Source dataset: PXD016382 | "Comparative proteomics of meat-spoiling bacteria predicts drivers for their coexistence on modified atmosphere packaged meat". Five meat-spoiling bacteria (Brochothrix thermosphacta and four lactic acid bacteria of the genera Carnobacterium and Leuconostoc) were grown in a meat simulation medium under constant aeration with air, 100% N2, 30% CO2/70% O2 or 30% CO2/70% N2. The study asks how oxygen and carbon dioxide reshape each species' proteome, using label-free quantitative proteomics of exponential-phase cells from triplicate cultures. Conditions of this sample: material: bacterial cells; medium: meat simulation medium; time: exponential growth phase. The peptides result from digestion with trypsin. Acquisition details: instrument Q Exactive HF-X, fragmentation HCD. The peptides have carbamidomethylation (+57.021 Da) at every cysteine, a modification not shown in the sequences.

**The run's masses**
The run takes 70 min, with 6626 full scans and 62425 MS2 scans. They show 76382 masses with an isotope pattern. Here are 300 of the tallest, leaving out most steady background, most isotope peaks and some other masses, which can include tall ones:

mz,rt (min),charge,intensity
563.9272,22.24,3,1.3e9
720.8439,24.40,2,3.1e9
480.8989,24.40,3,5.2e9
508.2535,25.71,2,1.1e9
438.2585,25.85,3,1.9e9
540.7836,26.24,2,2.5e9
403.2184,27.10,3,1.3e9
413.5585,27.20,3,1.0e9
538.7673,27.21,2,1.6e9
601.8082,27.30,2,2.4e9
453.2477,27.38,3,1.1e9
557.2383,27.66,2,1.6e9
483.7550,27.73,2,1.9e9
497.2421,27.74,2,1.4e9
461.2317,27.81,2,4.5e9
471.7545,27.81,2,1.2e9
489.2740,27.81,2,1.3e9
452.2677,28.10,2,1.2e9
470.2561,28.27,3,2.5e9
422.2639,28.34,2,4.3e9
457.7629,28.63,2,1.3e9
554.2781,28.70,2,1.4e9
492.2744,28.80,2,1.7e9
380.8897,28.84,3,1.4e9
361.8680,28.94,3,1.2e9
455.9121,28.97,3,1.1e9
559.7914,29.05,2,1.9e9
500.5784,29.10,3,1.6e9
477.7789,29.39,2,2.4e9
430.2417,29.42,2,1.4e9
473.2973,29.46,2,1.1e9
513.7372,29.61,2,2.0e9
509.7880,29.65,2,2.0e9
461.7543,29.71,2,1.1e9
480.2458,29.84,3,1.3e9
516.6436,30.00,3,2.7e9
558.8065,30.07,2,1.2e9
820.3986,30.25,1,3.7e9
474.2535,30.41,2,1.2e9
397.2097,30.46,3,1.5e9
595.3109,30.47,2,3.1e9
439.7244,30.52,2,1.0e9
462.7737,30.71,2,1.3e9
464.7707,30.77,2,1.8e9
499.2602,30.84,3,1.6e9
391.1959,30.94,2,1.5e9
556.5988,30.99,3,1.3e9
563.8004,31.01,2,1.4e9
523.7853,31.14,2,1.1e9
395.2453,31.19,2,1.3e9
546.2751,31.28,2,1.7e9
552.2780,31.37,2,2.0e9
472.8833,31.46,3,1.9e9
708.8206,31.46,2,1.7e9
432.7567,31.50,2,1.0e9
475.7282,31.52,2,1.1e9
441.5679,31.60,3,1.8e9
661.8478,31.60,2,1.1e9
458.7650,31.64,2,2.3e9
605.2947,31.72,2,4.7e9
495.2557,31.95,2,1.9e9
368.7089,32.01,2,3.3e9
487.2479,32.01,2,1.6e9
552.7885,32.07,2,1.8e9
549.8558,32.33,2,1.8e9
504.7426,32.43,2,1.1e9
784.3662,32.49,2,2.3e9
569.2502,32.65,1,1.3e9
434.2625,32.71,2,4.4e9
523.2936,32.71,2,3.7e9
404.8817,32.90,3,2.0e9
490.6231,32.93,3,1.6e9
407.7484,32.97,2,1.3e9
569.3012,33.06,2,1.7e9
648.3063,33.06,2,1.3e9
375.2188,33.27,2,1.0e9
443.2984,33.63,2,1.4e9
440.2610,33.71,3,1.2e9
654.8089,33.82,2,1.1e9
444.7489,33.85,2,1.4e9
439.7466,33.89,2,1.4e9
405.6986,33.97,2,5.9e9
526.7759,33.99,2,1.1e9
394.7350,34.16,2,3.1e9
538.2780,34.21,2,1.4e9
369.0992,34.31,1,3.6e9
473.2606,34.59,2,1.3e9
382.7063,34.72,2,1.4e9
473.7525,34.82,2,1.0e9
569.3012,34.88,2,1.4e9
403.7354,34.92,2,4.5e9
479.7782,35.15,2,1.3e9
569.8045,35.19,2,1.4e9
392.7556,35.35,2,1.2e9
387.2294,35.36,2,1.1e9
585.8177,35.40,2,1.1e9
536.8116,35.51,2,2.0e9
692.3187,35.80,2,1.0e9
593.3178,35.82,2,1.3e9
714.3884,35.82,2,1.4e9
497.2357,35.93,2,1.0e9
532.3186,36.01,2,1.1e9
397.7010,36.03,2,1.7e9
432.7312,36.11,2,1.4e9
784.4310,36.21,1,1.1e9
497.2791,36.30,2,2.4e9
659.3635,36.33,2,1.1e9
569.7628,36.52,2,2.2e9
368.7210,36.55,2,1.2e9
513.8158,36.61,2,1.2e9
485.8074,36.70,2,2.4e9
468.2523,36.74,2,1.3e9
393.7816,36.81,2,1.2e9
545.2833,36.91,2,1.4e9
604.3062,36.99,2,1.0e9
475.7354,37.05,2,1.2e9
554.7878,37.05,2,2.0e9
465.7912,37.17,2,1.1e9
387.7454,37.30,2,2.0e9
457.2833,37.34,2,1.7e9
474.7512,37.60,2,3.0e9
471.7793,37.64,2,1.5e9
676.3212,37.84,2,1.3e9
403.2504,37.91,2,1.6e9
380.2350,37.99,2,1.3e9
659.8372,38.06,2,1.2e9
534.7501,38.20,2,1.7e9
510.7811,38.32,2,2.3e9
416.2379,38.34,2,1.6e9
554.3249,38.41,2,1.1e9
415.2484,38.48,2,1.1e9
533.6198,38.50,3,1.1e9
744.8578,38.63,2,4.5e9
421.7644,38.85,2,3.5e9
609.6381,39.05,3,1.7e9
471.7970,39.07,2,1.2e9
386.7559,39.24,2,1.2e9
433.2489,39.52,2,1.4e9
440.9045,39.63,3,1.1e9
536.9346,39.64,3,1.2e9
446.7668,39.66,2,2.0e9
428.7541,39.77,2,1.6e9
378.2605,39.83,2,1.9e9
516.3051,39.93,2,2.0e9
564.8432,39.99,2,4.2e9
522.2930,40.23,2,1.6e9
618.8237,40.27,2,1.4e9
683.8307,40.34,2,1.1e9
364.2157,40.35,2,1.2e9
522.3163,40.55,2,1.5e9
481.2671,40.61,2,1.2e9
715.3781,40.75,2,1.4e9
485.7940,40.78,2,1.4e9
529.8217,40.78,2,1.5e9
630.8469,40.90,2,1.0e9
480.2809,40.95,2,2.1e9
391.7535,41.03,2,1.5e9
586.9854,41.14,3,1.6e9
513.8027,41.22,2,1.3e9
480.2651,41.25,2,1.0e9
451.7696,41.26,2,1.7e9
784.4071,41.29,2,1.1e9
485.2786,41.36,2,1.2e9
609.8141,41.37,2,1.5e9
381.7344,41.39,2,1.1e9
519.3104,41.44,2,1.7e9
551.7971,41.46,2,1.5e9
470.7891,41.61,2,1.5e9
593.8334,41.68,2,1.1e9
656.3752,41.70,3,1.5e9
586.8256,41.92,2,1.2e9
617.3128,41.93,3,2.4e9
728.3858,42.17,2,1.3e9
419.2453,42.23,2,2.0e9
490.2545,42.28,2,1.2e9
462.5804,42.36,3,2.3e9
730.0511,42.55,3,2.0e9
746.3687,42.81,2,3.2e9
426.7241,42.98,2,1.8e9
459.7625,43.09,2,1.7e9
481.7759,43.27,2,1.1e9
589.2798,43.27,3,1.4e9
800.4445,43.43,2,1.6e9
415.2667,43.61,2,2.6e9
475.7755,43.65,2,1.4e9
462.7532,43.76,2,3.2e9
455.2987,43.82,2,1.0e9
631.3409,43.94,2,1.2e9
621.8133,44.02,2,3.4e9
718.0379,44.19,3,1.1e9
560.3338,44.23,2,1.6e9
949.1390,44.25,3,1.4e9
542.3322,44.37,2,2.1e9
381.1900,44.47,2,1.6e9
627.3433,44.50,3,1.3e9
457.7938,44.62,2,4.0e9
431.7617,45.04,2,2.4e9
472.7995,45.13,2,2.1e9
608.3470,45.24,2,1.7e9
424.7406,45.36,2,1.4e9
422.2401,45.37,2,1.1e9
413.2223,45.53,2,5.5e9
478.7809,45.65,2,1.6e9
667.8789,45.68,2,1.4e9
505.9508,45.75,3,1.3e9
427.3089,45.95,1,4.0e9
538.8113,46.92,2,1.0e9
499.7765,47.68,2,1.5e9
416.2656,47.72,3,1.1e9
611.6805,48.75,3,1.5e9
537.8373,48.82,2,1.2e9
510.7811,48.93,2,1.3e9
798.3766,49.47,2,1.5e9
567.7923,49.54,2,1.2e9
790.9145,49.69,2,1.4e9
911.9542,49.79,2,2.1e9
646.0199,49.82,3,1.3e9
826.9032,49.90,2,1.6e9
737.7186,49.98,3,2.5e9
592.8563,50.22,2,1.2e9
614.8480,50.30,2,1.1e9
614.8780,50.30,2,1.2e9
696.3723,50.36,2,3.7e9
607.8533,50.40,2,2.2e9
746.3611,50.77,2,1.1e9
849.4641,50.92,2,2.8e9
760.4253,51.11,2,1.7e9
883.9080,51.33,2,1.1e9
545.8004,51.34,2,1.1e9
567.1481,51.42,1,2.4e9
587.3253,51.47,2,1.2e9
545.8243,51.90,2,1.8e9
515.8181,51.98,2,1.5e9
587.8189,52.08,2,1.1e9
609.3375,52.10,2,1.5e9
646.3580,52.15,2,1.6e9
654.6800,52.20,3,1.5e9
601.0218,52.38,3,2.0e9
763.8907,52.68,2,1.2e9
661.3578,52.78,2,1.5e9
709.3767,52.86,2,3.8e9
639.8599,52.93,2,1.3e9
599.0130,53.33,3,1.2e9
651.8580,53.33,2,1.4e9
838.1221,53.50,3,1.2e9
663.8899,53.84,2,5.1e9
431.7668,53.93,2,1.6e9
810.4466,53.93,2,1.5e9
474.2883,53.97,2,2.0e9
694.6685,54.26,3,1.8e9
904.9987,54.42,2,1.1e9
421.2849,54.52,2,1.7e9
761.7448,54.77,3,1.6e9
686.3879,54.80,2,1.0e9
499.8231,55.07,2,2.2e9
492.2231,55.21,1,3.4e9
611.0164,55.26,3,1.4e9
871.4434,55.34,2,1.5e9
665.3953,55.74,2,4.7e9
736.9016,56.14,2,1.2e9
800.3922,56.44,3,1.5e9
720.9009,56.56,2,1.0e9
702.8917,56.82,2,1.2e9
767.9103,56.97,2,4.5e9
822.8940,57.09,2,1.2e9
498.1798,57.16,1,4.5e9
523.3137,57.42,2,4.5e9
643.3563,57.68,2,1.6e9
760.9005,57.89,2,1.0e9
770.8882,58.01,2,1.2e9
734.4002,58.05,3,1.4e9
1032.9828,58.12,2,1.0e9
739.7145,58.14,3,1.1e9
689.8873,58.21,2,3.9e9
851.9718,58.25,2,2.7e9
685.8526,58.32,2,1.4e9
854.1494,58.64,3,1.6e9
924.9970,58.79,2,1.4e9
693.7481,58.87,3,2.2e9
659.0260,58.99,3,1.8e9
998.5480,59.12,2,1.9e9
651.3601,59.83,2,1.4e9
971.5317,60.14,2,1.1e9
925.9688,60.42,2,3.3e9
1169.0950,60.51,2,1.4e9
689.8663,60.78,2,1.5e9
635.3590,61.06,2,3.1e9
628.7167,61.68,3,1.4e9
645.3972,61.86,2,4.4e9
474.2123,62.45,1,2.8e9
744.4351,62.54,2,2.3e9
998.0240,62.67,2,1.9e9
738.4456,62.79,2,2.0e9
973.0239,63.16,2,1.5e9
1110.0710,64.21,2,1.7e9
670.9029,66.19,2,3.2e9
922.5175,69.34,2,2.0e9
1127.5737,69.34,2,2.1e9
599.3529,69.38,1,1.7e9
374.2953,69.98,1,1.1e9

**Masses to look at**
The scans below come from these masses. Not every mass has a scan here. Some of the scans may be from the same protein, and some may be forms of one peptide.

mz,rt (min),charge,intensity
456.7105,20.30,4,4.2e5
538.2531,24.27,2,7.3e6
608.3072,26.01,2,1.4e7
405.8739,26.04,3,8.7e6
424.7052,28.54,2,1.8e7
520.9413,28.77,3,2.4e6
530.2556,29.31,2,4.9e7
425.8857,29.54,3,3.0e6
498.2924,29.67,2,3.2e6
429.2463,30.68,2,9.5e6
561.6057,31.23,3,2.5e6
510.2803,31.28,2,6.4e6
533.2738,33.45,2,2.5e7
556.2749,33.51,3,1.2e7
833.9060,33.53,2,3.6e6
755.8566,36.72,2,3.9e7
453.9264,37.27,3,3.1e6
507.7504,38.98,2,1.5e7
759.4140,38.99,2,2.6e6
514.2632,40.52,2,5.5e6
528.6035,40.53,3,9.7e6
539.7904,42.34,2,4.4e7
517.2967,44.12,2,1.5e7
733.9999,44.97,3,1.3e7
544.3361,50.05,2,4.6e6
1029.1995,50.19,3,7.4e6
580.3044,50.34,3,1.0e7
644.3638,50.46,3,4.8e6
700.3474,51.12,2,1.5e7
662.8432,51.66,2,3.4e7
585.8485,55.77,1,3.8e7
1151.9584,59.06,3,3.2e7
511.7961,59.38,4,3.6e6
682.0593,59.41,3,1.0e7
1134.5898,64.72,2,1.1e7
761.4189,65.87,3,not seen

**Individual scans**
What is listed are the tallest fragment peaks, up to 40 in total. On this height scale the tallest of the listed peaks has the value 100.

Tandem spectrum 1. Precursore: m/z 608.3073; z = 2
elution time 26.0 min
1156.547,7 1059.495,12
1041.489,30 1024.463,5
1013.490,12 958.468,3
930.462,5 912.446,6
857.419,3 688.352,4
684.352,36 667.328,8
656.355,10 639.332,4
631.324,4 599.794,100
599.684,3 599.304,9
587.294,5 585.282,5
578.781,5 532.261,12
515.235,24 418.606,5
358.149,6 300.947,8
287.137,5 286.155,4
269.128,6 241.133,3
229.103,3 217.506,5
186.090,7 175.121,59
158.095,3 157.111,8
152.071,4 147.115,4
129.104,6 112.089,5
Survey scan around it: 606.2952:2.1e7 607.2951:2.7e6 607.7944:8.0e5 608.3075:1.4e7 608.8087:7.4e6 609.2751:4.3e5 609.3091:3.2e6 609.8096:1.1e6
Fragment assignments: 112.089 R-NH3 immonium; 157.111 y1-H2O; 158.095 y1-NH3; 175.121 y1; 186.090 int QG; 229.103 int PM; 269.128 b2-NH3; 286.155 b2; 287.137 y2-NH3; 358.149 int PME; 515.235 y4-NH3; 532.261 y4; 585.282 b5; 599.304 precursor-H2O 2+; 599.794 precursor-NH3 2+; 631.324 y5; 656.355 a6; 667.328 b6-NH3; 684.352 b6; 688.352 y6; 912.446 b8; 930.462 y8; 1013.490 a9; 1024.463 b9-NH3; 1041.489 b9; 1059.495 y9
Match: RENQGVPMER, very strong, 99%
From: UDP-N-acetylglucosamine 2-epimerase (non-hydrolyzing) (wecB, A0AAW9K2E1)

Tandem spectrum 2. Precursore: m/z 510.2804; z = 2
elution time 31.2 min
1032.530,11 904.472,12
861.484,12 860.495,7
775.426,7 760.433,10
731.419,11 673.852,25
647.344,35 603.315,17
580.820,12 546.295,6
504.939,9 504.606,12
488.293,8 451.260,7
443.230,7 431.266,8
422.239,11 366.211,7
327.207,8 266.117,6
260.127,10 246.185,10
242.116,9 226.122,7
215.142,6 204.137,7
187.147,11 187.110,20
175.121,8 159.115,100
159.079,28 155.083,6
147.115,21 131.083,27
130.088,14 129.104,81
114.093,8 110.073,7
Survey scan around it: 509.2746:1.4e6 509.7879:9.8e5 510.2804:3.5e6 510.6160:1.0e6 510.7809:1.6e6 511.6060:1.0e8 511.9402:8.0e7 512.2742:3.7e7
Fragment assignments: 129.104 y1-H2O; 130.088 y1-NH3; 131.083 a2; 147.115 y1; 159.079 b2; 242.116 b3-H2O; 260.127 b3; 422.239 y8-H2O 2+; 431.266 y4; 546.295 y5; 647.344 y6; 760.433 y7; 861.484 y8
Match: TGTITDGNLK, very strong, 99%
From: Cation-translocating P-type ATPase (RAK27_15410, A0AAW9K943)

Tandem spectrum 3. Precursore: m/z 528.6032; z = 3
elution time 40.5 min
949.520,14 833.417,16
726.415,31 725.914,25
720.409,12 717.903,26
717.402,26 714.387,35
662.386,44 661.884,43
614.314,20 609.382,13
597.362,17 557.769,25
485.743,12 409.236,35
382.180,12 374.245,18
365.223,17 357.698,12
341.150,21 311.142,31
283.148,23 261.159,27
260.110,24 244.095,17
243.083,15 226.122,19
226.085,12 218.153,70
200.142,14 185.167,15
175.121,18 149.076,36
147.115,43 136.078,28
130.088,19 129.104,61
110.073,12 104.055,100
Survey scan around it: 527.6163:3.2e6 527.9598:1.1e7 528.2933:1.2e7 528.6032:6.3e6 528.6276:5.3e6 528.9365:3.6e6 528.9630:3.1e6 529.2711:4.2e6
Fragment assignments: 110.073 H immonium; 136.078 Y immonium; 175.121 y1; 226.085 b2-H2O; 244.095 b2; 409.236 y3; 485.743 y7 2+; 557.769 y9 2+; 833.417 y6
Match: ENLLGSHNFYPHR, very strong, 99%
From: DUF871 domain-containing protein (RAK27_05845, A0AAW9JRN1)

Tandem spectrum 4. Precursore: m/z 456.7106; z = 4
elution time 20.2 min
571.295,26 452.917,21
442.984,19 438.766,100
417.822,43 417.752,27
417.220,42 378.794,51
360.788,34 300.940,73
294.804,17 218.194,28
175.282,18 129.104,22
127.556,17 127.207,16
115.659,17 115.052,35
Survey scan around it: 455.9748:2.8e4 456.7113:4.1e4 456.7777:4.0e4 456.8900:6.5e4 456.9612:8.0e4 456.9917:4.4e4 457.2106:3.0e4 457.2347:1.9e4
Fragment assignments: none made
Match: none found

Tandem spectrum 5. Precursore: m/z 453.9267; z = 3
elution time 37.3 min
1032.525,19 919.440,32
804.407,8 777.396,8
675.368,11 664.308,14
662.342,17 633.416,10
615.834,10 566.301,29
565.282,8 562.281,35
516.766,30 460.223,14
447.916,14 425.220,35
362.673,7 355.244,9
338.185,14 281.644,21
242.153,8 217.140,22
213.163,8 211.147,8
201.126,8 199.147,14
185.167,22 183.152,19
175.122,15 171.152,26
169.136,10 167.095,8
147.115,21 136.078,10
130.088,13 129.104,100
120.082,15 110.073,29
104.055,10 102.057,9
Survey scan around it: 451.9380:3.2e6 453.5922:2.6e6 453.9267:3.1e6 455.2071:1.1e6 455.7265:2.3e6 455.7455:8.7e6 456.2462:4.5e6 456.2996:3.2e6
Fragment assignments: 102.057 E immonium; 110.073 H immonium; 136.078 Y immonium; 171.152 int VV-CO; 175.122 y1; 185.167 int VL-CO; 199.147 int VV; 211.147 b2-NH3; 213.163 int VL; 281.644 y4 2+; 338.185 y2; 425.220 y3; 447.916 precursor-NH3 3+; 460.223 y7 2+; 516.766 y8 2+; 562.281 y4; 566.301 y9 2+; 615.834 y10 2+; 675.368 y5; 804.407 y6; 919.440 y7; 1032.525 y8
Match: KVVLDELHSYR selected as M+1, very strong, 99%
From: DUF871 domain-containing protein (RAK27_05845, A0AAW9JRN1)

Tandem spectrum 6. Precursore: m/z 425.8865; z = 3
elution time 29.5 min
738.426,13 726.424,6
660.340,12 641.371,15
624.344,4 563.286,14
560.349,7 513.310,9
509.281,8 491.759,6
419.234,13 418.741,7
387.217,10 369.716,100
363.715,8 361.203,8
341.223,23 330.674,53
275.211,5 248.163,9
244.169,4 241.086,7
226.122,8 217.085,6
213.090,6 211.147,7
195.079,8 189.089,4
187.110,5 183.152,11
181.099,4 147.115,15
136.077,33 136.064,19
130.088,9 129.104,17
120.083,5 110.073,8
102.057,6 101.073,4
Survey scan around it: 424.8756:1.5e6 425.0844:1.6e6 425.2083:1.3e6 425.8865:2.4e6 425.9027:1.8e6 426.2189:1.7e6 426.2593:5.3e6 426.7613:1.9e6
Fragment assignments: 101.073 Q immonium; 102.057 a1; 110.073 H immonium; 129.104 y1-H2O; 130.088 y1-NH3; 136.077 Y immonium; 147.115 y1; 241.086 b2-H2O; 248.163 y2; 363.715 y6 2+; 418.741 y7-H2O 2+; 419.234 y7-NH3 2+; 509.281 y8 2+; 726.424 y6
Match: EEYQHEVLTK, strong, 90%
From: UDP-N-acetylglucosamine 2-epimerase (non-hydrolyzing) (wecB, A0AAW9K2E1)

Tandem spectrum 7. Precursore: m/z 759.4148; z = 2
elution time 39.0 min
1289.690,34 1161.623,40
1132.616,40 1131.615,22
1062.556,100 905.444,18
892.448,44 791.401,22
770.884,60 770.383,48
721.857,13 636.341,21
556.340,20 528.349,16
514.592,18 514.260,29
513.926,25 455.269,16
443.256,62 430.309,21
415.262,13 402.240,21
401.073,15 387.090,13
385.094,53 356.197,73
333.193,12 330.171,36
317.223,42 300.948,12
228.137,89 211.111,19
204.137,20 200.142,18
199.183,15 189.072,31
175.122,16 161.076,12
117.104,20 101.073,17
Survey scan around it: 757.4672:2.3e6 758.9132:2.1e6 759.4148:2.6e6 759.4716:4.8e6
Fragment assignments: 101.073 Q immonium; 175.122 y1; 200.142 a2; 211.111 b2-NH3; 228.137 b2; 333.193 y3; 356.197 b3; 455.269 b4; 636.341 y12-H2O 2+; 791.401 y7; 892.448 y8; 1062.556 y10; 1161.623 y11; 1289.690 y12
Match: VQQVGLTTEEVASR selected as M+1, very strong, 99%
From: Cation-translocating P-type ATPase (RAK27_15410, A0AAW9K943)

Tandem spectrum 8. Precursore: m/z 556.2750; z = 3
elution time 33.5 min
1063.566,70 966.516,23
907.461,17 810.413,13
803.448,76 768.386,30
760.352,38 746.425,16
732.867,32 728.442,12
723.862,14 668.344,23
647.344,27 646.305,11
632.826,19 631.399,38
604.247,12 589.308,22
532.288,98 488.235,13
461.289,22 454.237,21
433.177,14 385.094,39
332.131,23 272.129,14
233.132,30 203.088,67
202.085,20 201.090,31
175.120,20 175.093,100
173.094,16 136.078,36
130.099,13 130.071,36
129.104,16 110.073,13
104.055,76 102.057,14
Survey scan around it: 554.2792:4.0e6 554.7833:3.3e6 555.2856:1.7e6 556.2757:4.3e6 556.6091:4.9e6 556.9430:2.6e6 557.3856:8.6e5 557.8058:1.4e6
Fragment assignments: 102.057 E immonium; 104.055 M immonium; 136.078 Y immonium; 173.094 int AE-CO; 175.093 a2; 175.120 y1; 201.090 int AE; 202.085 int SN; 203.088 b2; 272.129 int AEA; 332.131 b3; 433.177 int PYGD; 461.289 y4; 532.288 y10 2+; 589.308 y11 2+; 604.247 b6; 631.399 y6; 632.826 y12 2+; 668.344 y13 2+; 723.862 y14-H2O 2+; 732.867 y14 2+; 746.425 y7; 768.386 y15 2+; 803.448 y8; 966.516 y9; 1063.566 y10
Match: MAEASNPYGDGLASKR, very strong, 99%
From: UDP-N-acetylglucosamine 2-epimerase (non-hydrolyzing) (wecB, A0AAW9K2E1)

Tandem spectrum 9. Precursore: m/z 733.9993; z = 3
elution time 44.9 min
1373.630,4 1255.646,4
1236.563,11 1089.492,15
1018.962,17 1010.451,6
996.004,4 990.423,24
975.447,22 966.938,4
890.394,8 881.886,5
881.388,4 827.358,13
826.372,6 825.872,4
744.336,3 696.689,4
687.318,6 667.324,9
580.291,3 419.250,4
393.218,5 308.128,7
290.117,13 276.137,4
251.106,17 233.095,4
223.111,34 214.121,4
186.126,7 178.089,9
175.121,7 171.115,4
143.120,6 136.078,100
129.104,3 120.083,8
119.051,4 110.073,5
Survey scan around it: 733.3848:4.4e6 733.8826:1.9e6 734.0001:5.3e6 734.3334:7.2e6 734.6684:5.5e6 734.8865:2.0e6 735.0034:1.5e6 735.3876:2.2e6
Fragment assignments: 110.073 H immonium; 120.083 F immonium; 136.078 Y immonium; 143.120 int GL-CO; 171.115 int GL; 175.121 y1; 223.111 a2; 233.095 b2-H2O; 251.106 b2; 290.117 b3-H2O; 308.128 b3; 580.291 y4; 667.324 y5; 687.318 b11 2+; 744.336 y11 2+; 825.872 y12 2+; 826.372 y12 2+ iso1; 881.388 y13-H2O 2+; 881.886 y13-NH3 2+; 890.394 y13 2+; 966.938 y15-NH3 2+; 975.447 y15 2+; 990.423 y7; 1010.451 y16-NH3 2+; 1018.962 y16 2+; 1089.492 y8; 1236.563 y9; 1373.630 b11
Match: YSGLEYNHFVYCSNQYR, very strong, 99%
From: DUF871 domain-containing protein (RAK27_05845, A0AAW9JRN1)

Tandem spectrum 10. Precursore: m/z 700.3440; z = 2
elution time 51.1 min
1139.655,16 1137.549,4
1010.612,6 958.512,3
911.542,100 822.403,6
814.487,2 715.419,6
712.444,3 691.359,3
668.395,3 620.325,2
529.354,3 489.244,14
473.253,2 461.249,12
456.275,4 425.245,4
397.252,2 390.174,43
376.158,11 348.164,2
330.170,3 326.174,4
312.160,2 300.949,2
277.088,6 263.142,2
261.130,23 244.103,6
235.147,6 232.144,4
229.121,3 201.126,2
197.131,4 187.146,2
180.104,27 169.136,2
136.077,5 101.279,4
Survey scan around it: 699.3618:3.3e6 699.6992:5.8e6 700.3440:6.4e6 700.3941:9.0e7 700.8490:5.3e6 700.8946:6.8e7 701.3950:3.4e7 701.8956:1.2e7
Fragment assignments: 136.077 Y immonium; 235.147 a2; 263.142 b2; 473.253 y4; 620.325 y5; 691.359 y6; 822.403 y7; 1137.549 y10
Match: YVDSIMAFSPNR, strong, 90%
From: DUF871 domain-containing protein (RAK27_05845, A0AAW9JRN1)
Likely interfering peptide: IM[Oxidation]EVPVGEALIGR, charge 2, m/z 700.39; its peaks: 232.144 y2; 261.130 b2; 390.174 b3; 489.244 b4; 529.354 y5; 715.419 y7; 814.487 y8; 911.542 y9; 1010.612 y10; 1139.655 y11

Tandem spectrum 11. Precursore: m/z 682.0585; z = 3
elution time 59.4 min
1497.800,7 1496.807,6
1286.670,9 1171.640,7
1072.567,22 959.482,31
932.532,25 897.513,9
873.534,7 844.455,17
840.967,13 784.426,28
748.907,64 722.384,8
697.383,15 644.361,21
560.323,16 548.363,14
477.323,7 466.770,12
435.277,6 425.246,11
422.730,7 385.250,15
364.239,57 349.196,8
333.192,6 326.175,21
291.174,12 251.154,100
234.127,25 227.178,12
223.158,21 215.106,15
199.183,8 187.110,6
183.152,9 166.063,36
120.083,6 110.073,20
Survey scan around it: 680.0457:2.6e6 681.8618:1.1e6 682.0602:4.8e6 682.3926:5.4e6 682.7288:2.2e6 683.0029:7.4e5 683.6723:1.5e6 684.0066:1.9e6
Fragment assignments: 110.073 H immonium; 120.083 F immonium; 187.110 int DV-CO; 199.183 int LI-CO; 215.106 int DV; 223.158 a2; 227.178 int LI; 251.154 b2; 326.175 int PLD; 333.192 y3; 349.196 y6 2+; 364.239 b3; 422.730 y7 2+; 425.246 int PLDV; 435.277 int HLIA; 477.323 b4; 548.363 b5; 560.323 y5; 644.361 y17 3+; 697.383 y6; 748.907 y13 2+; 784.426 y14 2+; 840.967 y15 2+; 844.455 y7; 873.534 b8; 897.513 y16 2+; 959.482 y8; 1072.567 y9; 1171.640 y10; 1286.670 y11; 1496.807 y13; 1497.800 y13 iso1
Match: IHLIAPLDVIDFHNLASR, very strong, 99%
From: UDP-N-acetylglucosamine 2-epimerase (non-hydrolyzing) (wecB, A0AAW9K2E1)

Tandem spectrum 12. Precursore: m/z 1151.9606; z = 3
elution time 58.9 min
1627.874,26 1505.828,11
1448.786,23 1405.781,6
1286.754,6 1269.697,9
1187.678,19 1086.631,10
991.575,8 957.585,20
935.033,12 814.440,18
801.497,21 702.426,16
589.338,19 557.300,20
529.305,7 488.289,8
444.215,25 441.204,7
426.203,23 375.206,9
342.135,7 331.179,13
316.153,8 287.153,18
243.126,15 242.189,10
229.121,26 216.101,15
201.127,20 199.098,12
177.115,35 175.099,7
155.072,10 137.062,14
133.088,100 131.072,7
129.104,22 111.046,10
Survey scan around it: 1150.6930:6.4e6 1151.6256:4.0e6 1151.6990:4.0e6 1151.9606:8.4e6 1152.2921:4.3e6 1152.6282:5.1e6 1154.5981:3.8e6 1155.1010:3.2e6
Fragment assignments: none made
Match: no reliable match

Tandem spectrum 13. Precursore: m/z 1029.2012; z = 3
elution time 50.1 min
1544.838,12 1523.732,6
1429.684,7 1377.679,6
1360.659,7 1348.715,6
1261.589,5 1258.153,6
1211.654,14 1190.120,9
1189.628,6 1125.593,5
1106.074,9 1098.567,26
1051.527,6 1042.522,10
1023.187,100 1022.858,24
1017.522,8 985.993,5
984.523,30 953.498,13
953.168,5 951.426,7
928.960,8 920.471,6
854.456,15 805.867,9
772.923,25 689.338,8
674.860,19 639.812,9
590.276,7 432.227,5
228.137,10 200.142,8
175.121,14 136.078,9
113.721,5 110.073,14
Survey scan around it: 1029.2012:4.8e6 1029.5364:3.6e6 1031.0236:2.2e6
Fragment assignments: 110.073 H immonium; 136.078 Y immonium; 175.121 y1; 200.142 a2; 228.137 b2; 432.227 y4; 674.860 y12 2+; 772.923 y14 2+; 854.456 y15 2+; 953.168 y25 3+; 953.498 y25 3+ iso1; 984.523 y9; 1098.567 y10; 1189.628 y21 2+; 1190.120 y21 2+ iso1; 1211.654 y11; 1258.153 y22 2+; 1348.715 y12; 1544.838 y14
Match: QVVDKHEDVEVVYPVHLNPVVQEAADR selected as M+1, weak, 55%; else Q[Deamidated]VVDKHEDVEVVYPVHLNPVVQEAADR, very weak, 35%
Deamidation and a 13C precursor both add about 1 Da.
From: UDP-N-acetylglucosamine 2-epimerase (non-hydrolyzing) (wecB, A0AAW9K2E1)

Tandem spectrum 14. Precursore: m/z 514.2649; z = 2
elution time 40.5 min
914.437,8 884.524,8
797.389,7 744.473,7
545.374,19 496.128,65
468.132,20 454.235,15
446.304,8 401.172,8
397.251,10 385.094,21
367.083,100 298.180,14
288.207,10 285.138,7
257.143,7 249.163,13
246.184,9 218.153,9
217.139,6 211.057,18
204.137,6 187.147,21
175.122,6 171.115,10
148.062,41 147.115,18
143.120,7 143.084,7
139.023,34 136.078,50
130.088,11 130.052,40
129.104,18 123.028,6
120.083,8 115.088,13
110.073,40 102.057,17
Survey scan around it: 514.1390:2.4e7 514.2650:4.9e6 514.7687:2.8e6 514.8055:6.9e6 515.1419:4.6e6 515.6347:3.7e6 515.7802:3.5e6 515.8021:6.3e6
Fragment assignments: 120.083 F immonium; 130.088 y1-NH3; 136.078 Y immonium; 143.120 a2; 147.115 y1; 171.115 b2; 914.437 y8
Match: LGEAYFAEK, strong, 90%
From: Deoxyribodipyrimidine photo-lyase (RAK27_11530, A0AAW9JUL3)

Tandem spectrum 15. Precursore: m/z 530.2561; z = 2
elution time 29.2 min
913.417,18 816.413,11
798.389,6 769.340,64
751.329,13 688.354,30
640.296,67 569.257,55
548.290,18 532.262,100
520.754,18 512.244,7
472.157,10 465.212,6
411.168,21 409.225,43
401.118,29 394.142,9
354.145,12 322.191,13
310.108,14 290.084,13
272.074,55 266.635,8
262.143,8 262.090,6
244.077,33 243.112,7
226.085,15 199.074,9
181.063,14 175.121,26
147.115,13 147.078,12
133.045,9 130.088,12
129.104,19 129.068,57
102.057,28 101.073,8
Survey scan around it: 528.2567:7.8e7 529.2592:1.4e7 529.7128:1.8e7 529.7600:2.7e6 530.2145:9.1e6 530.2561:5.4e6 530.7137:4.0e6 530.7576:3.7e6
Compared with scan 1, the neutral mass is about 156.10 Da lighter. The peaks in common include scan 1's y1, y4 and y6.
Fragment assignments: 101.073 Q immonium; 102.057 a1; 175.121 y1; 226.085 b2-H2O; 266.635 y4 2+; 354.145 b3-H2O; 411.168 b4-H2O; 532.262 y4; 688.354 y6; 816.413 y7
Match: ENQGVPMER, very strong, 99%
From: UDP-N-acetylglucosamine 2-epimerase (non-hydrolyzing) (wecB, A0AAW9K2E1)
Likely interfering peptide: ECEACSFR, charge 2, m/z 529.71; its peaks: 290.084 b2; 322.191 y2; 409.225 y3; 569.257 y4; 640.296 y5; 769.340 y6

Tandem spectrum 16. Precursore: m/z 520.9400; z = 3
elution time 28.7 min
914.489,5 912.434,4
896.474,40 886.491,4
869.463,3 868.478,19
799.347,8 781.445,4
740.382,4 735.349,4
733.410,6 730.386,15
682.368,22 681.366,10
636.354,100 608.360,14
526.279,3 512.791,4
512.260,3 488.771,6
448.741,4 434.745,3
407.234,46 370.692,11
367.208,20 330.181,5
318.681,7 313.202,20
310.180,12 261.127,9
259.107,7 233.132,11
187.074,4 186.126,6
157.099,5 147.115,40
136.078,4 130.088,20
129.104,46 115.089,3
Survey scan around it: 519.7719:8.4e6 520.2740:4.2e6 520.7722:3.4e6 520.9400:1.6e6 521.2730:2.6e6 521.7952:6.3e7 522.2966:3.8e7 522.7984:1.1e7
Fragment assignments: 130.088 y1-NH3; 147.115 y1; 187.074 b2
Match: ADAAGKTENTDVQLK, weak, 60%
From: WxL domain-containing protein (RAK27_03530, A0AAW9JZF9), if the peptide is right

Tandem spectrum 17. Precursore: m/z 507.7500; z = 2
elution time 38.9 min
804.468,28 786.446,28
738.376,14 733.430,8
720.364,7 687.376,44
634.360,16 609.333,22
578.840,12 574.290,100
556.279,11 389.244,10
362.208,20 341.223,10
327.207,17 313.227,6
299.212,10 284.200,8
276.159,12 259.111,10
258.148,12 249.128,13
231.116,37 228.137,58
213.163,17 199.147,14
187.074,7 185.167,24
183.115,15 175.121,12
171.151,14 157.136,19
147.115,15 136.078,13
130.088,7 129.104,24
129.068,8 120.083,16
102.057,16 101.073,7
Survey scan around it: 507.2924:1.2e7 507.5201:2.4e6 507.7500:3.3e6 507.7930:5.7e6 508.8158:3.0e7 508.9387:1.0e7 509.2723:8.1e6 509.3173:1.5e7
Fragment assignments: 102.057 a1; 120.083 F immonium; 129.104 y1-H2O; 130.088 y1-NH3; 136.078 Y immonium; 147.115 y1; 249.128 a2; 258.148 y2-H2O; 259.111 b2-H2O; 276.159 y2; 389.244 y3; 609.333 y5; 720.364 y6-H2O; 738.376 y6
Match: EFEGYIEK, very strong, 99%
From: DUF2187 domain-containing protein (RAK27_00765, A0AAW9K078)

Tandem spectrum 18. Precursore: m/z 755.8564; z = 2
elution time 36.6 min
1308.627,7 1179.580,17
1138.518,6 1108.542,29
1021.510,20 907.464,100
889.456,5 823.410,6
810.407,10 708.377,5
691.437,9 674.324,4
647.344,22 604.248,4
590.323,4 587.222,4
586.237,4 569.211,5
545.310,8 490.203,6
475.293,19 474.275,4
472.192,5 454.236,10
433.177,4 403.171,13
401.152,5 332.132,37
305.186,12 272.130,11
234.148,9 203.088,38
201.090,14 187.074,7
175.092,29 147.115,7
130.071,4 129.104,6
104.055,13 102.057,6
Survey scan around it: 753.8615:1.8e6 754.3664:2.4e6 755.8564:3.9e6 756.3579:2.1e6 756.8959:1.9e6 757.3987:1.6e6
Against scan 8, the neutral mass is about 156.10 Da lighter. Shared peaks include scan 8's b2, b3 and b6. Moved by the same mass: scan 8's y4 to 305.186 (y3 here), y6 to 475.293 (y5 here), y7 to 590.323 (y6 here), y8 to 647.344 (y7 here), y9 to 810.407 (y8 here).
Fragment assignments: 102.057 E immonium; 104.055 M immonium; 129.104 y1-H2O; 147.115 y1; 175.092 a2; 201.090 int AE; 203.088 b2; 234.148 y2; 272.130 int AEA; 305.186 y3; 332.132 b3; 403.171 b4; 433.177 int PYGD; 454.236 y9 2+; 472.192 b5-H2O; 475.293 y5; 490.203 b5; 586.237 b6-H2O; 587.222 b6-NH3; 590.323 y6; 604.248 b6; 647.344 y7; 810.407 y8; 889.456 y9-H2O; 907.464 y9; 1021.510 y10; 1108.542 y11; 1179.580 y12; 1308.627 y13
Match: MAEASNPYGDGLASK, very strong, 99%
From: UDP-N-acetylglucosamine 2-epimerase (non-hydrolyzing) (wecB, A0AAW9K2E1)

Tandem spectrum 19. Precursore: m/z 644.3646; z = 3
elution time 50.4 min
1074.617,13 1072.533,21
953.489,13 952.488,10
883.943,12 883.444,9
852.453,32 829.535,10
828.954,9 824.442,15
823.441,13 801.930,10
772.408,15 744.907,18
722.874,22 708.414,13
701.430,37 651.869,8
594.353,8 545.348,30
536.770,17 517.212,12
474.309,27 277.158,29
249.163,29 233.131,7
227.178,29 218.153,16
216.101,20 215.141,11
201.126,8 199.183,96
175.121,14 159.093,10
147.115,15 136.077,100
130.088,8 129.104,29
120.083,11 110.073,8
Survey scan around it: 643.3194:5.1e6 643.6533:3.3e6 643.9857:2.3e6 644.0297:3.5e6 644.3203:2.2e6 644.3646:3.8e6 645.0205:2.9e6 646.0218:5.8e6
Fragment assignments: 129.104 y1-H2O; 130.088 y1-NH3; 147.115 y1; 159.093 W immonium; 199.183 a2; 201.126 y2-NH3; 215.141 int IT; 216.101 int TN; 218.153 y2; 227.178 b2; 517.212 int TNWD; 594.353 y11 2+; 651.869 y12 2+; 701.430 y7; 744.907 y13 2+; 801.930 y14 2+; 852.453 y15 2+; 953.489 b8-NH3; 1074.617 y10
Match: IITNWDINMKPSVTVAK selected as M+1, very strong, 99%
From: DUF5808 domain-containing protein (RAK27_05885, A0AAW9JXG0)

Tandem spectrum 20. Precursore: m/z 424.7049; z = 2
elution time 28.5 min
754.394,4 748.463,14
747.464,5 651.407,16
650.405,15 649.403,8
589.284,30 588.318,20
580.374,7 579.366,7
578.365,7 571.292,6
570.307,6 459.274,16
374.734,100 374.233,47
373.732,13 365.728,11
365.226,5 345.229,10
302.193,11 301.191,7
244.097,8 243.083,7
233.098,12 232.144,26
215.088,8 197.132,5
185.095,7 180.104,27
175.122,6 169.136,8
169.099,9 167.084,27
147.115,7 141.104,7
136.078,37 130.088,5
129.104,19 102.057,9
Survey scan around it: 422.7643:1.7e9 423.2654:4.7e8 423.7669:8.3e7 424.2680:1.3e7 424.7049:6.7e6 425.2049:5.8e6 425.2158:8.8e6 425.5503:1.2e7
Fragment assignments: 102.057 a1; 175.122 y1; 232.144 y2; 233.098 a2; 243.083 b2-H2O; 345.229 y3; 459.274 y4; 570.307 y5-H2O; 571.292 y5-NH3; 588.318 y5
Match: EMENIGR, very strong, 99%
From: DUF871 domain-containing protein (RAK27_05845, A0AAW9JRN1)

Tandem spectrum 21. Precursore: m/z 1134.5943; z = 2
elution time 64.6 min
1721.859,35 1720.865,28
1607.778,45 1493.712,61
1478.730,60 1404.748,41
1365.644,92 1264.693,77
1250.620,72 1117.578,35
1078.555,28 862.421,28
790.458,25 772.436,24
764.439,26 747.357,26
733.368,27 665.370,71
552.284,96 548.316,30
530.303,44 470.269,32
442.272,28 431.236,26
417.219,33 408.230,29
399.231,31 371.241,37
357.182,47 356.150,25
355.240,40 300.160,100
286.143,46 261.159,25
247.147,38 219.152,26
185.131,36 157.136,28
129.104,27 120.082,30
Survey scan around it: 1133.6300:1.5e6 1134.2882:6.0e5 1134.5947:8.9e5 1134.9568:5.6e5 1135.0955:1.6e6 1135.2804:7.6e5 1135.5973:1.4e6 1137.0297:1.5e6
Fragment assignments: 120.082 F immonium; 129.104 y1-H2O; 219.152 a2; 247.147 b2; 261.159 y2; 286.143 int IDG; 408.230 y3; 417.219 b4-H2O; 530.303 b5-H2O; 548.316 b5; 552.284 y5; 665.370 y6; 764.439 y7; 772.436 b7-H2O; 1250.620 y12; 1365.644 y13; 1478.730 y14; 1607.778 y15; 1720.865 y16; 1721.859 y16 iso1
Match: VFTSLLEIDGDADQVLGSFNK, very strong, 99%
From: DUF871 domain-containing protein (RAK27_05845, A0AAW9JRN1)

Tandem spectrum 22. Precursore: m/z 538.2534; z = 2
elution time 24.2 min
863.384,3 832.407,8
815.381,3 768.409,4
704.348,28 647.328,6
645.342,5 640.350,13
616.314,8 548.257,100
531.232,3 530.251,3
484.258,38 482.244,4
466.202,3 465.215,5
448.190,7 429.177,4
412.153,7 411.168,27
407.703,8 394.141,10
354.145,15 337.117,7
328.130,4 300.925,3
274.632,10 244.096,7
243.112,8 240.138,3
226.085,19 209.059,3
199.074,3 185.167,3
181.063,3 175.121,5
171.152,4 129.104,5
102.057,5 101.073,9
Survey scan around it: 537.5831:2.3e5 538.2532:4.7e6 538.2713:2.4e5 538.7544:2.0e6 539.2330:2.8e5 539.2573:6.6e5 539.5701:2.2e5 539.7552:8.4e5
Compared with scan 15, this peptide measures about 15.99 Da heavier. The peaks in common include that scan's y1. Moved by the same mass, divided by the ion's charge: scan 15's y4 to 548.257, y4 2+ to 274.632, y6 to 704.348, y7 to 832.407.
Fragment assignments: 101.073 Q immonium; 102.057 a1; 175.121 y1; 226.085 b2-H2O; 243.112 int NQ; 244.096 b2; 274.632 y4 2+; 354.145 b3-H2O; 407.703 y7-H2O 2+; 411.168 b4-H2O; 412.153 b4-NH3; 429.177 b4; 465.215 y8-NH3 2+; 484.258 y4-CH4SO; 530.251 y4-H2O; 531.232 y4-NH3; 548.257 y4; 640.350 y6-CH4SO; 647.328 y5; 704.348 y6; 768.409 y7-CH4SO; 815.381 y7-NH3; 832.407 y7
Match: ENQGVPM[Oxidation]ER, very strong, 99%
From: UDP-N-acetylglucosamine 2-epimerase (non-hydrolyzing) (wecB, A0AAW9K2E1)

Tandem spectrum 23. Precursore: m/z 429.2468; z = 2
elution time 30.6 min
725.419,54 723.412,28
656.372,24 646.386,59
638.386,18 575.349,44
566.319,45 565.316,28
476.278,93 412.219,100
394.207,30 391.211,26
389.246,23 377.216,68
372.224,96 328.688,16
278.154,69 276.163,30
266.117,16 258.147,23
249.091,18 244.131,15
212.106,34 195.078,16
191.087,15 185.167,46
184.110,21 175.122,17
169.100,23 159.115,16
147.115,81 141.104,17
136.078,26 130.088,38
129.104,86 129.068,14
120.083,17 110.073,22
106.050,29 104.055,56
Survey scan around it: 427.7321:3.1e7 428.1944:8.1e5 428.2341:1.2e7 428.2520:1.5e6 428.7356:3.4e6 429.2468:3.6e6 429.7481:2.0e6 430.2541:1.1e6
Fragment assignments: 129.104 y1-H2O; 130.088 y1-NH3; 141.104 int PA-CO; 147.115 y1; 169.100 int PA; 184.110 a2; 195.078 b2-NH3; 212.106 b2; 258.147 y2-H2O; 266.117 b3-NH3; 372.224 y7 2+; 389.246 y3; 476.278 y4; 575.349 y5; 646.386 y6
Match: NPAVSIEK, very strong, 99%
From: DUF5808 domain-containing protein (RAK27_05885, A0AAW9JXG0)

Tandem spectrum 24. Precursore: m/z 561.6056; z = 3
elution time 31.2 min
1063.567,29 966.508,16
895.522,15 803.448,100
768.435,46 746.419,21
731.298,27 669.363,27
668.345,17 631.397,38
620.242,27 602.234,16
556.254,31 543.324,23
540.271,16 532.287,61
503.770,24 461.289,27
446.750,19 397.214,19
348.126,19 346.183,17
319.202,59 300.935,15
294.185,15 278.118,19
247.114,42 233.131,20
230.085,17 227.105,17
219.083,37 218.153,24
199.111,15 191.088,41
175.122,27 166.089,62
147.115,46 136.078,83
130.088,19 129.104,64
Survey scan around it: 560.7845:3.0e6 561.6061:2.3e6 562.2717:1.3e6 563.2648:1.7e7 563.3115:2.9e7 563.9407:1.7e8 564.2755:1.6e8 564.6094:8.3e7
Relative to scan 8, the neutral mass is about 15.99 Da heavier. The peaks in common include scan 8's y4, y6, y7, y8, y9, y10, y10 2+ and y13 2+. Moved by the same mass: that scan's b2 to 219.083, b3 to 348.126, b6 to 620.242.
Fragment assignments: 136.078 Y immonium; 175.122 y1; 191.088 a2; 219.083 b2; 348.126 b3; 461.289 y4; 532.287 y10 2+; 540.271 precursor-CH4SO 3+; 602.234 b6-H2O; 620.242 b6; 631.397 y6; 668.345 y13 2+; 746.419 y7; 803.448 y8; 966.508 y9; 1063.567 y10
Match: M[Oxidation]AEASNPYGDGLASKR, very strong, 99%
From: UDP-N-acetylglucosamine 2-epimerase (non-hydrolyzing) (wecB, A0AAW9K2E1)

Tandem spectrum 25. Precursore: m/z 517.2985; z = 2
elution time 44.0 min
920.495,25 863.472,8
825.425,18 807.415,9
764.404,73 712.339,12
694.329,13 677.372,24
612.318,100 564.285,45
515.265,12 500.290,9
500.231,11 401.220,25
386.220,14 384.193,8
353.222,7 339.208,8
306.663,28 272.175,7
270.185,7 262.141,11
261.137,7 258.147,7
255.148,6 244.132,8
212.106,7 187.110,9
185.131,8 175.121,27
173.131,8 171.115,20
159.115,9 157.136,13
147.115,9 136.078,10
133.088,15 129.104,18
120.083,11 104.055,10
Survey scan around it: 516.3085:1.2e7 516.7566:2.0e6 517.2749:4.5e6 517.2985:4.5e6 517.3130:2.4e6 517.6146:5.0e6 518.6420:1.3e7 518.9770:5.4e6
Fragment assignments: 136.078 Y immonium; 159.115 int VS-CO; 171.115 b2; 175.121 y1; 187.110 int VS; 244.132 int GVS; 270.185 b3; 339.208 b4-H2O; 384.193 y3-NH3; 401.220 y3; 564.285 y4; 677.372 y5; 764.404 y6; 863.472 y7; 920.495 y8
Match: LGVSIYPER, strong, 90%
From: DUF871 domain-containing protein (RAK27_05845, A0AAW9JRN1)
Likely interfering peptide: KYFDGTIIPENPR, charge 3, m/z 517.28; its peaks: 272.175 y2; 386.220 y3; 515.265 y4; 612.318 y5; 712.339 b6; 825.425 b7

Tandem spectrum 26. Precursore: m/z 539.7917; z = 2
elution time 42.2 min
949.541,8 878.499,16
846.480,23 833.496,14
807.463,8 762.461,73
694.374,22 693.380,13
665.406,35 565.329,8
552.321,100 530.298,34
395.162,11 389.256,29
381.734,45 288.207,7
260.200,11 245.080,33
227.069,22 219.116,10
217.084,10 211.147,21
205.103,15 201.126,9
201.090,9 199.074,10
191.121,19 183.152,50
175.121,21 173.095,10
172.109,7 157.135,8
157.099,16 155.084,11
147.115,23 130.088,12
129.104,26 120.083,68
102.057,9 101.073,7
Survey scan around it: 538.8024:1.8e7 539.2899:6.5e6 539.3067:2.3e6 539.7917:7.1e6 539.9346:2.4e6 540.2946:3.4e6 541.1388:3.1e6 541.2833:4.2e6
Fragment assignments: 175.121 y1; 205.103 a2; 846.480 y8
Match: TMGSIETLAR, weak, 60%
From: Cation-translocating P-type ATPase (RAK27_15410, A0AAW9K943), if the peptide is right

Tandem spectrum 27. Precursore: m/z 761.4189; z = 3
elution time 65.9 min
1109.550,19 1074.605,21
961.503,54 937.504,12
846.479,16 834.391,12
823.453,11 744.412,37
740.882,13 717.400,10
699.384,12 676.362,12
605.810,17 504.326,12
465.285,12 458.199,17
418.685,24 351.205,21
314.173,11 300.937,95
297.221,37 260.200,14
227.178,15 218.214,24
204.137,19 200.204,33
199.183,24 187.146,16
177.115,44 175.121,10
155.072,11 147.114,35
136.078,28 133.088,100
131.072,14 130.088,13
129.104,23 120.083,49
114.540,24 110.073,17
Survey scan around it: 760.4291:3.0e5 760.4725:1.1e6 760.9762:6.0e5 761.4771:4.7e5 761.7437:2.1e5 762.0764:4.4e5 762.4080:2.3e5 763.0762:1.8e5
Fragment assignments: none made
Match: unassigned

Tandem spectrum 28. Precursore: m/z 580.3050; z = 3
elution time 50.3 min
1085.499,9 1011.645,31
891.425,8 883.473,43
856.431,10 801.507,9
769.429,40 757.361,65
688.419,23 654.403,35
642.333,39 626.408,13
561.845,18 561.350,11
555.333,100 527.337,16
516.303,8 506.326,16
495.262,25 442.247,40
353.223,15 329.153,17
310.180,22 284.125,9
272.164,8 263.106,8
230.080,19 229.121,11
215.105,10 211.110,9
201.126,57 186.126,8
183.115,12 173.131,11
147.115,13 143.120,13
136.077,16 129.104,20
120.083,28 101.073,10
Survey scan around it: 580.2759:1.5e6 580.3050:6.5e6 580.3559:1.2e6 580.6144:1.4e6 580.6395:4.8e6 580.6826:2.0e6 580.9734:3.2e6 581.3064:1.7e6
Fragment assignments: 101.073 Q immonium; 120.083 F immonium; 129.104 y1-H2O; 136.077 Y immonium; 147.115 y1; 201.126 int DL-CO; 211.110 y3-NH3 2+; 215.105 int VD; 229.121 int DL; 230.080 int DN; 263.106 int DF; 310.180 y2; 442.247 b4; 495.262 y4; 527.337 a5; 555.333 b5; 626.408 a6; 642.333 y5; 654.403 b6; 757.361 y6; 769.429 b7; 856.431 y7; 883.473 b8; 1085.499 y9
Match: RGDLLVDNVDFGQYK, very strong, 99%
From: DUF871 domain-containing protein (RAK27_05845, A0AAW9JRN1)

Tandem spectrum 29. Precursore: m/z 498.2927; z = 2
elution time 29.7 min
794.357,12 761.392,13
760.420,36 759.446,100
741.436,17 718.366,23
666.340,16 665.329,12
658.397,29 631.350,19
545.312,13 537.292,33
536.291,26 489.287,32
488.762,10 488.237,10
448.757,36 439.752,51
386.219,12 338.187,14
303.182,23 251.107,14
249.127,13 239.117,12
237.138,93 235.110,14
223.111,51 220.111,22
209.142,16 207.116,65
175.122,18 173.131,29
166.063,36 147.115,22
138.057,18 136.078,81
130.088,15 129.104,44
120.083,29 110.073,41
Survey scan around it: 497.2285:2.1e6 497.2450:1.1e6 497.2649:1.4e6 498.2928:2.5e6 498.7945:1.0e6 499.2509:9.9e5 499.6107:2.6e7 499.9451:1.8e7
Fragment assignments: 110.073 H immonium; 175.122 y1; 209.142 a2; 237.138 b2; 239.117 int HT; 303.182 y2; 338.187 b3; 439.752 y7-H2O 2+; 448.757 y7 2+; 489.287 precursor-H2O 2+; 545.312 y4; 658.397 y5; 741.436 y6-H2O; 759.446 y6
Match: VHTLIEQR, very strong, 99%
From: TetR/AcrR family transcriptional regulator (RAK27_08980, A0AAW9JU46)

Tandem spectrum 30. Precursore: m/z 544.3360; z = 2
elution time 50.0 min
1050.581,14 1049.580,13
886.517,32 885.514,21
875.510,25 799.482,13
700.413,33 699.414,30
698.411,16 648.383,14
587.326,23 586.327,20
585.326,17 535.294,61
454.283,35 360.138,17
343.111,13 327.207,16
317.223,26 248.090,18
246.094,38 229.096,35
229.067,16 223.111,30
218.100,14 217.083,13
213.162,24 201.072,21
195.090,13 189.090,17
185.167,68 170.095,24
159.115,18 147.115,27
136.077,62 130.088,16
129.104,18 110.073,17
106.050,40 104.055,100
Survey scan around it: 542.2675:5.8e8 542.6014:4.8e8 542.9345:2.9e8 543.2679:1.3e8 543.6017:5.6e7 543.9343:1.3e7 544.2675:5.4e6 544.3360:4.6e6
Fragment assignments: 129.104 y1-H2O; 130.088 y1-NH3; 136.077 Y immonium; 147.115 y1; 185.167 a2; 213.162 b2; 327.207 b3; 535.294 y4; 648.383 y5; 875.510 y7
Match: VINLLPYQK, very strong, 99%
From: Cation-translocating P-type ATPase (RAK27_15410, A0AAW9K943)

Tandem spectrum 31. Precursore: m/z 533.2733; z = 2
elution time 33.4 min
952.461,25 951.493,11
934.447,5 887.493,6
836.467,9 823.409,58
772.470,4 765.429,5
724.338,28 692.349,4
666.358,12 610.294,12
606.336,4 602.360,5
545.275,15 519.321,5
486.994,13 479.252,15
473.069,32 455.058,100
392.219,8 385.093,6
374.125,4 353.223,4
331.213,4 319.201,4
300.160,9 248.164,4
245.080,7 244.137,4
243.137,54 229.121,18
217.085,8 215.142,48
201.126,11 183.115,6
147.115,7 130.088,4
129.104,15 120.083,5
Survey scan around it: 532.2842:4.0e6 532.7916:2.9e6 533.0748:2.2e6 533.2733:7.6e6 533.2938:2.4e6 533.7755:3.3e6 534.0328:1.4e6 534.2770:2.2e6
Fragment assignments: 129.104 y1-H2O; 130.088 y1-NH3; 147.115 y1; 201.126 int EV-CO; 215.142 a2; 229.121 int EV; 243.137 b2; 248.164 y2; 392.219 y4; 479.252 y5; 610.294 y6; 724.338 y7; 823.409 y8; 934.447 y9-H2O; 952.461 y9
Match: IEVNMSSGTK, very strong, 99%
From: DUF871 domain-containing protein (RAK27_05845, A0AAW9JRN1)

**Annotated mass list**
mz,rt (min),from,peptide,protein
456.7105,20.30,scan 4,unknown,-
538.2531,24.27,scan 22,ENQGVPM[Oxidation]ER,wecB
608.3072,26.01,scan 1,RENQGVPMER,wecB
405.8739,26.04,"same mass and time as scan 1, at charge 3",RENQGVPMER,wecB
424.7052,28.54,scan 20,EMENIGR,DUF871 domain-containing protein (A0AAW9JRN1)
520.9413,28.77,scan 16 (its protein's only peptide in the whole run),ADAAGKTENTDVQLK (uncertain),"WxL domain-containing protein (A0AAW9JZF9), if the peptide is right (rests on one peptide)"
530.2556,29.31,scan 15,ENQGVPMER,wecB
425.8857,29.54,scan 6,EEYQHEVLTK,wecB
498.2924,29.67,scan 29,VHTLIEQR,TetR/AcrR family transcriptional regulator (A0AAW9JU46)
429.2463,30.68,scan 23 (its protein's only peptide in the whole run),NPAVSIEK,DUF5808 domain-containing protein (A0AAW9JXG0) (rests on one peptide)
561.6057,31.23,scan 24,M[Oxidation]AEASNPYGDGLASKR,wecB
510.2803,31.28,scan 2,TGTITDGNLK,Cation-translocating P-type ATPase (A0AAW9K943)
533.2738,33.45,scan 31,IEVNMSSGTK,DUF871 domain-containing protein (A0AAW9JRN1)
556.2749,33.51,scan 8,MAEASNPYGDGLASKR,wecB
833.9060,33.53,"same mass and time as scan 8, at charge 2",MAEASNPYGDGLASKR,wecB
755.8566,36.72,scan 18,MAEASNPYGDGLASK,wecB
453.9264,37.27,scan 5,KVVLDELHSYR selected as M+1,DUF871 domain-containing protein (A0AAW9JRN1)
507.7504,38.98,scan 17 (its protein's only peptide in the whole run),EFEGYIEK,DUF2187 domain-containing protein (A0AAW9K078) (rests on one peptide)
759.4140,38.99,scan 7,VQQVGLTTEEVASR selected as M+1,Cation-translocating P-type ATPase (A0AAW9K943)
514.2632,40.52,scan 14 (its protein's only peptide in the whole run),LGEAYFAEK,Deoxyribodipyrimidine photo-lyase (A0AAW9JUL3) (rests on one peptide)
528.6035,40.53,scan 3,ENLLGSHNFYPHR,DUF871 domain-containing protein (A0AAW9JRN1)
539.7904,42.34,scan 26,TMGSIETLAR (uncertain),"Cation-translocating P-type ATPase (A0AAW9K943), if the peptide is right"
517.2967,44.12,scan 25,LGVSIYPER,DUF871 domain-containing protein (A0AAW9JRN1)
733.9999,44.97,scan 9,YSGLEYNHFVYCSNQYR,DUF871 domain-containing protein (A0AAW9JRN1)
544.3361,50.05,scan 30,VINLLPYQK,Cation-translocating P-type ATPase (A0AAW9K943)
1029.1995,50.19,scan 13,QVVDKHEDVEVVYPVHLNPVVQEAADR selected as M+1 (uncertain),wecB
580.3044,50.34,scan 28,RGDLLVDNVDFGQYK,DUF871 domain-containing protein (A0AAW9JRN1)
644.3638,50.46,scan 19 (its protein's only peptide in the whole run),IITNWDINMKPSVTVAK selected as M+1,DUF5808 domain-containing protein (A0AAW9JXG0) (rests on one peptide)
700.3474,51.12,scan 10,YVDSIMAFSPNR,DUF871 domain-containing protein (A0AAW9JRN1)
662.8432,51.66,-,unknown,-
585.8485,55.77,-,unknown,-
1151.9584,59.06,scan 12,unknown,-
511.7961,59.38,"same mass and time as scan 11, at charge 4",IHLIAPLDVIDFHNLASR,wecB
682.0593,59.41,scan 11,IHLIAPLDVIDFHNLASR,wecB
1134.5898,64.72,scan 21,VFTSLLEIDGDADQVLGSFNK,DUF871 domain-containing protein (A0AAW9JRN1)
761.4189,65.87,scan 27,unknown,-

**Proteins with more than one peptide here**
- Scans 1, 6, 8, 11, 13, 15, 18, 22 and 24: 7 peptides of UDP-N-acetylglucosamine 2-epimerase (non-hydrolyzing) (wecB, A0AAW9K2E1). These scans cover residues 187-196, 211-220, 227-253, 261-278 and 345-360 of its 382 residues.
- Scans 2, 7 and 30: 3 peptides of Cation-translocating P-type ATPase (RAK27_15410, A0AAW9K943). These scans cover residues 5-18 and 302-320 of its 781 residues. Scan 26 may belong here too.
- Scans 3, 5, 9, 10, 20, 21, 25, 28 and 31: 9 peptides of DUF871 domain-containing protein (RAK27_05845, A0AAW9JRN1). These scans cover residues 4-12, 33-53, 118-169, 262-272, 304-318 and 327-333 of its 363 residues.
- Scans 19 and 23: 2 peptides of DUF5808 domain-containing protein (RAK27_05885, A0AAW9JXG0). These scans cover residues 173-189 and 226-233 of its 376 residues.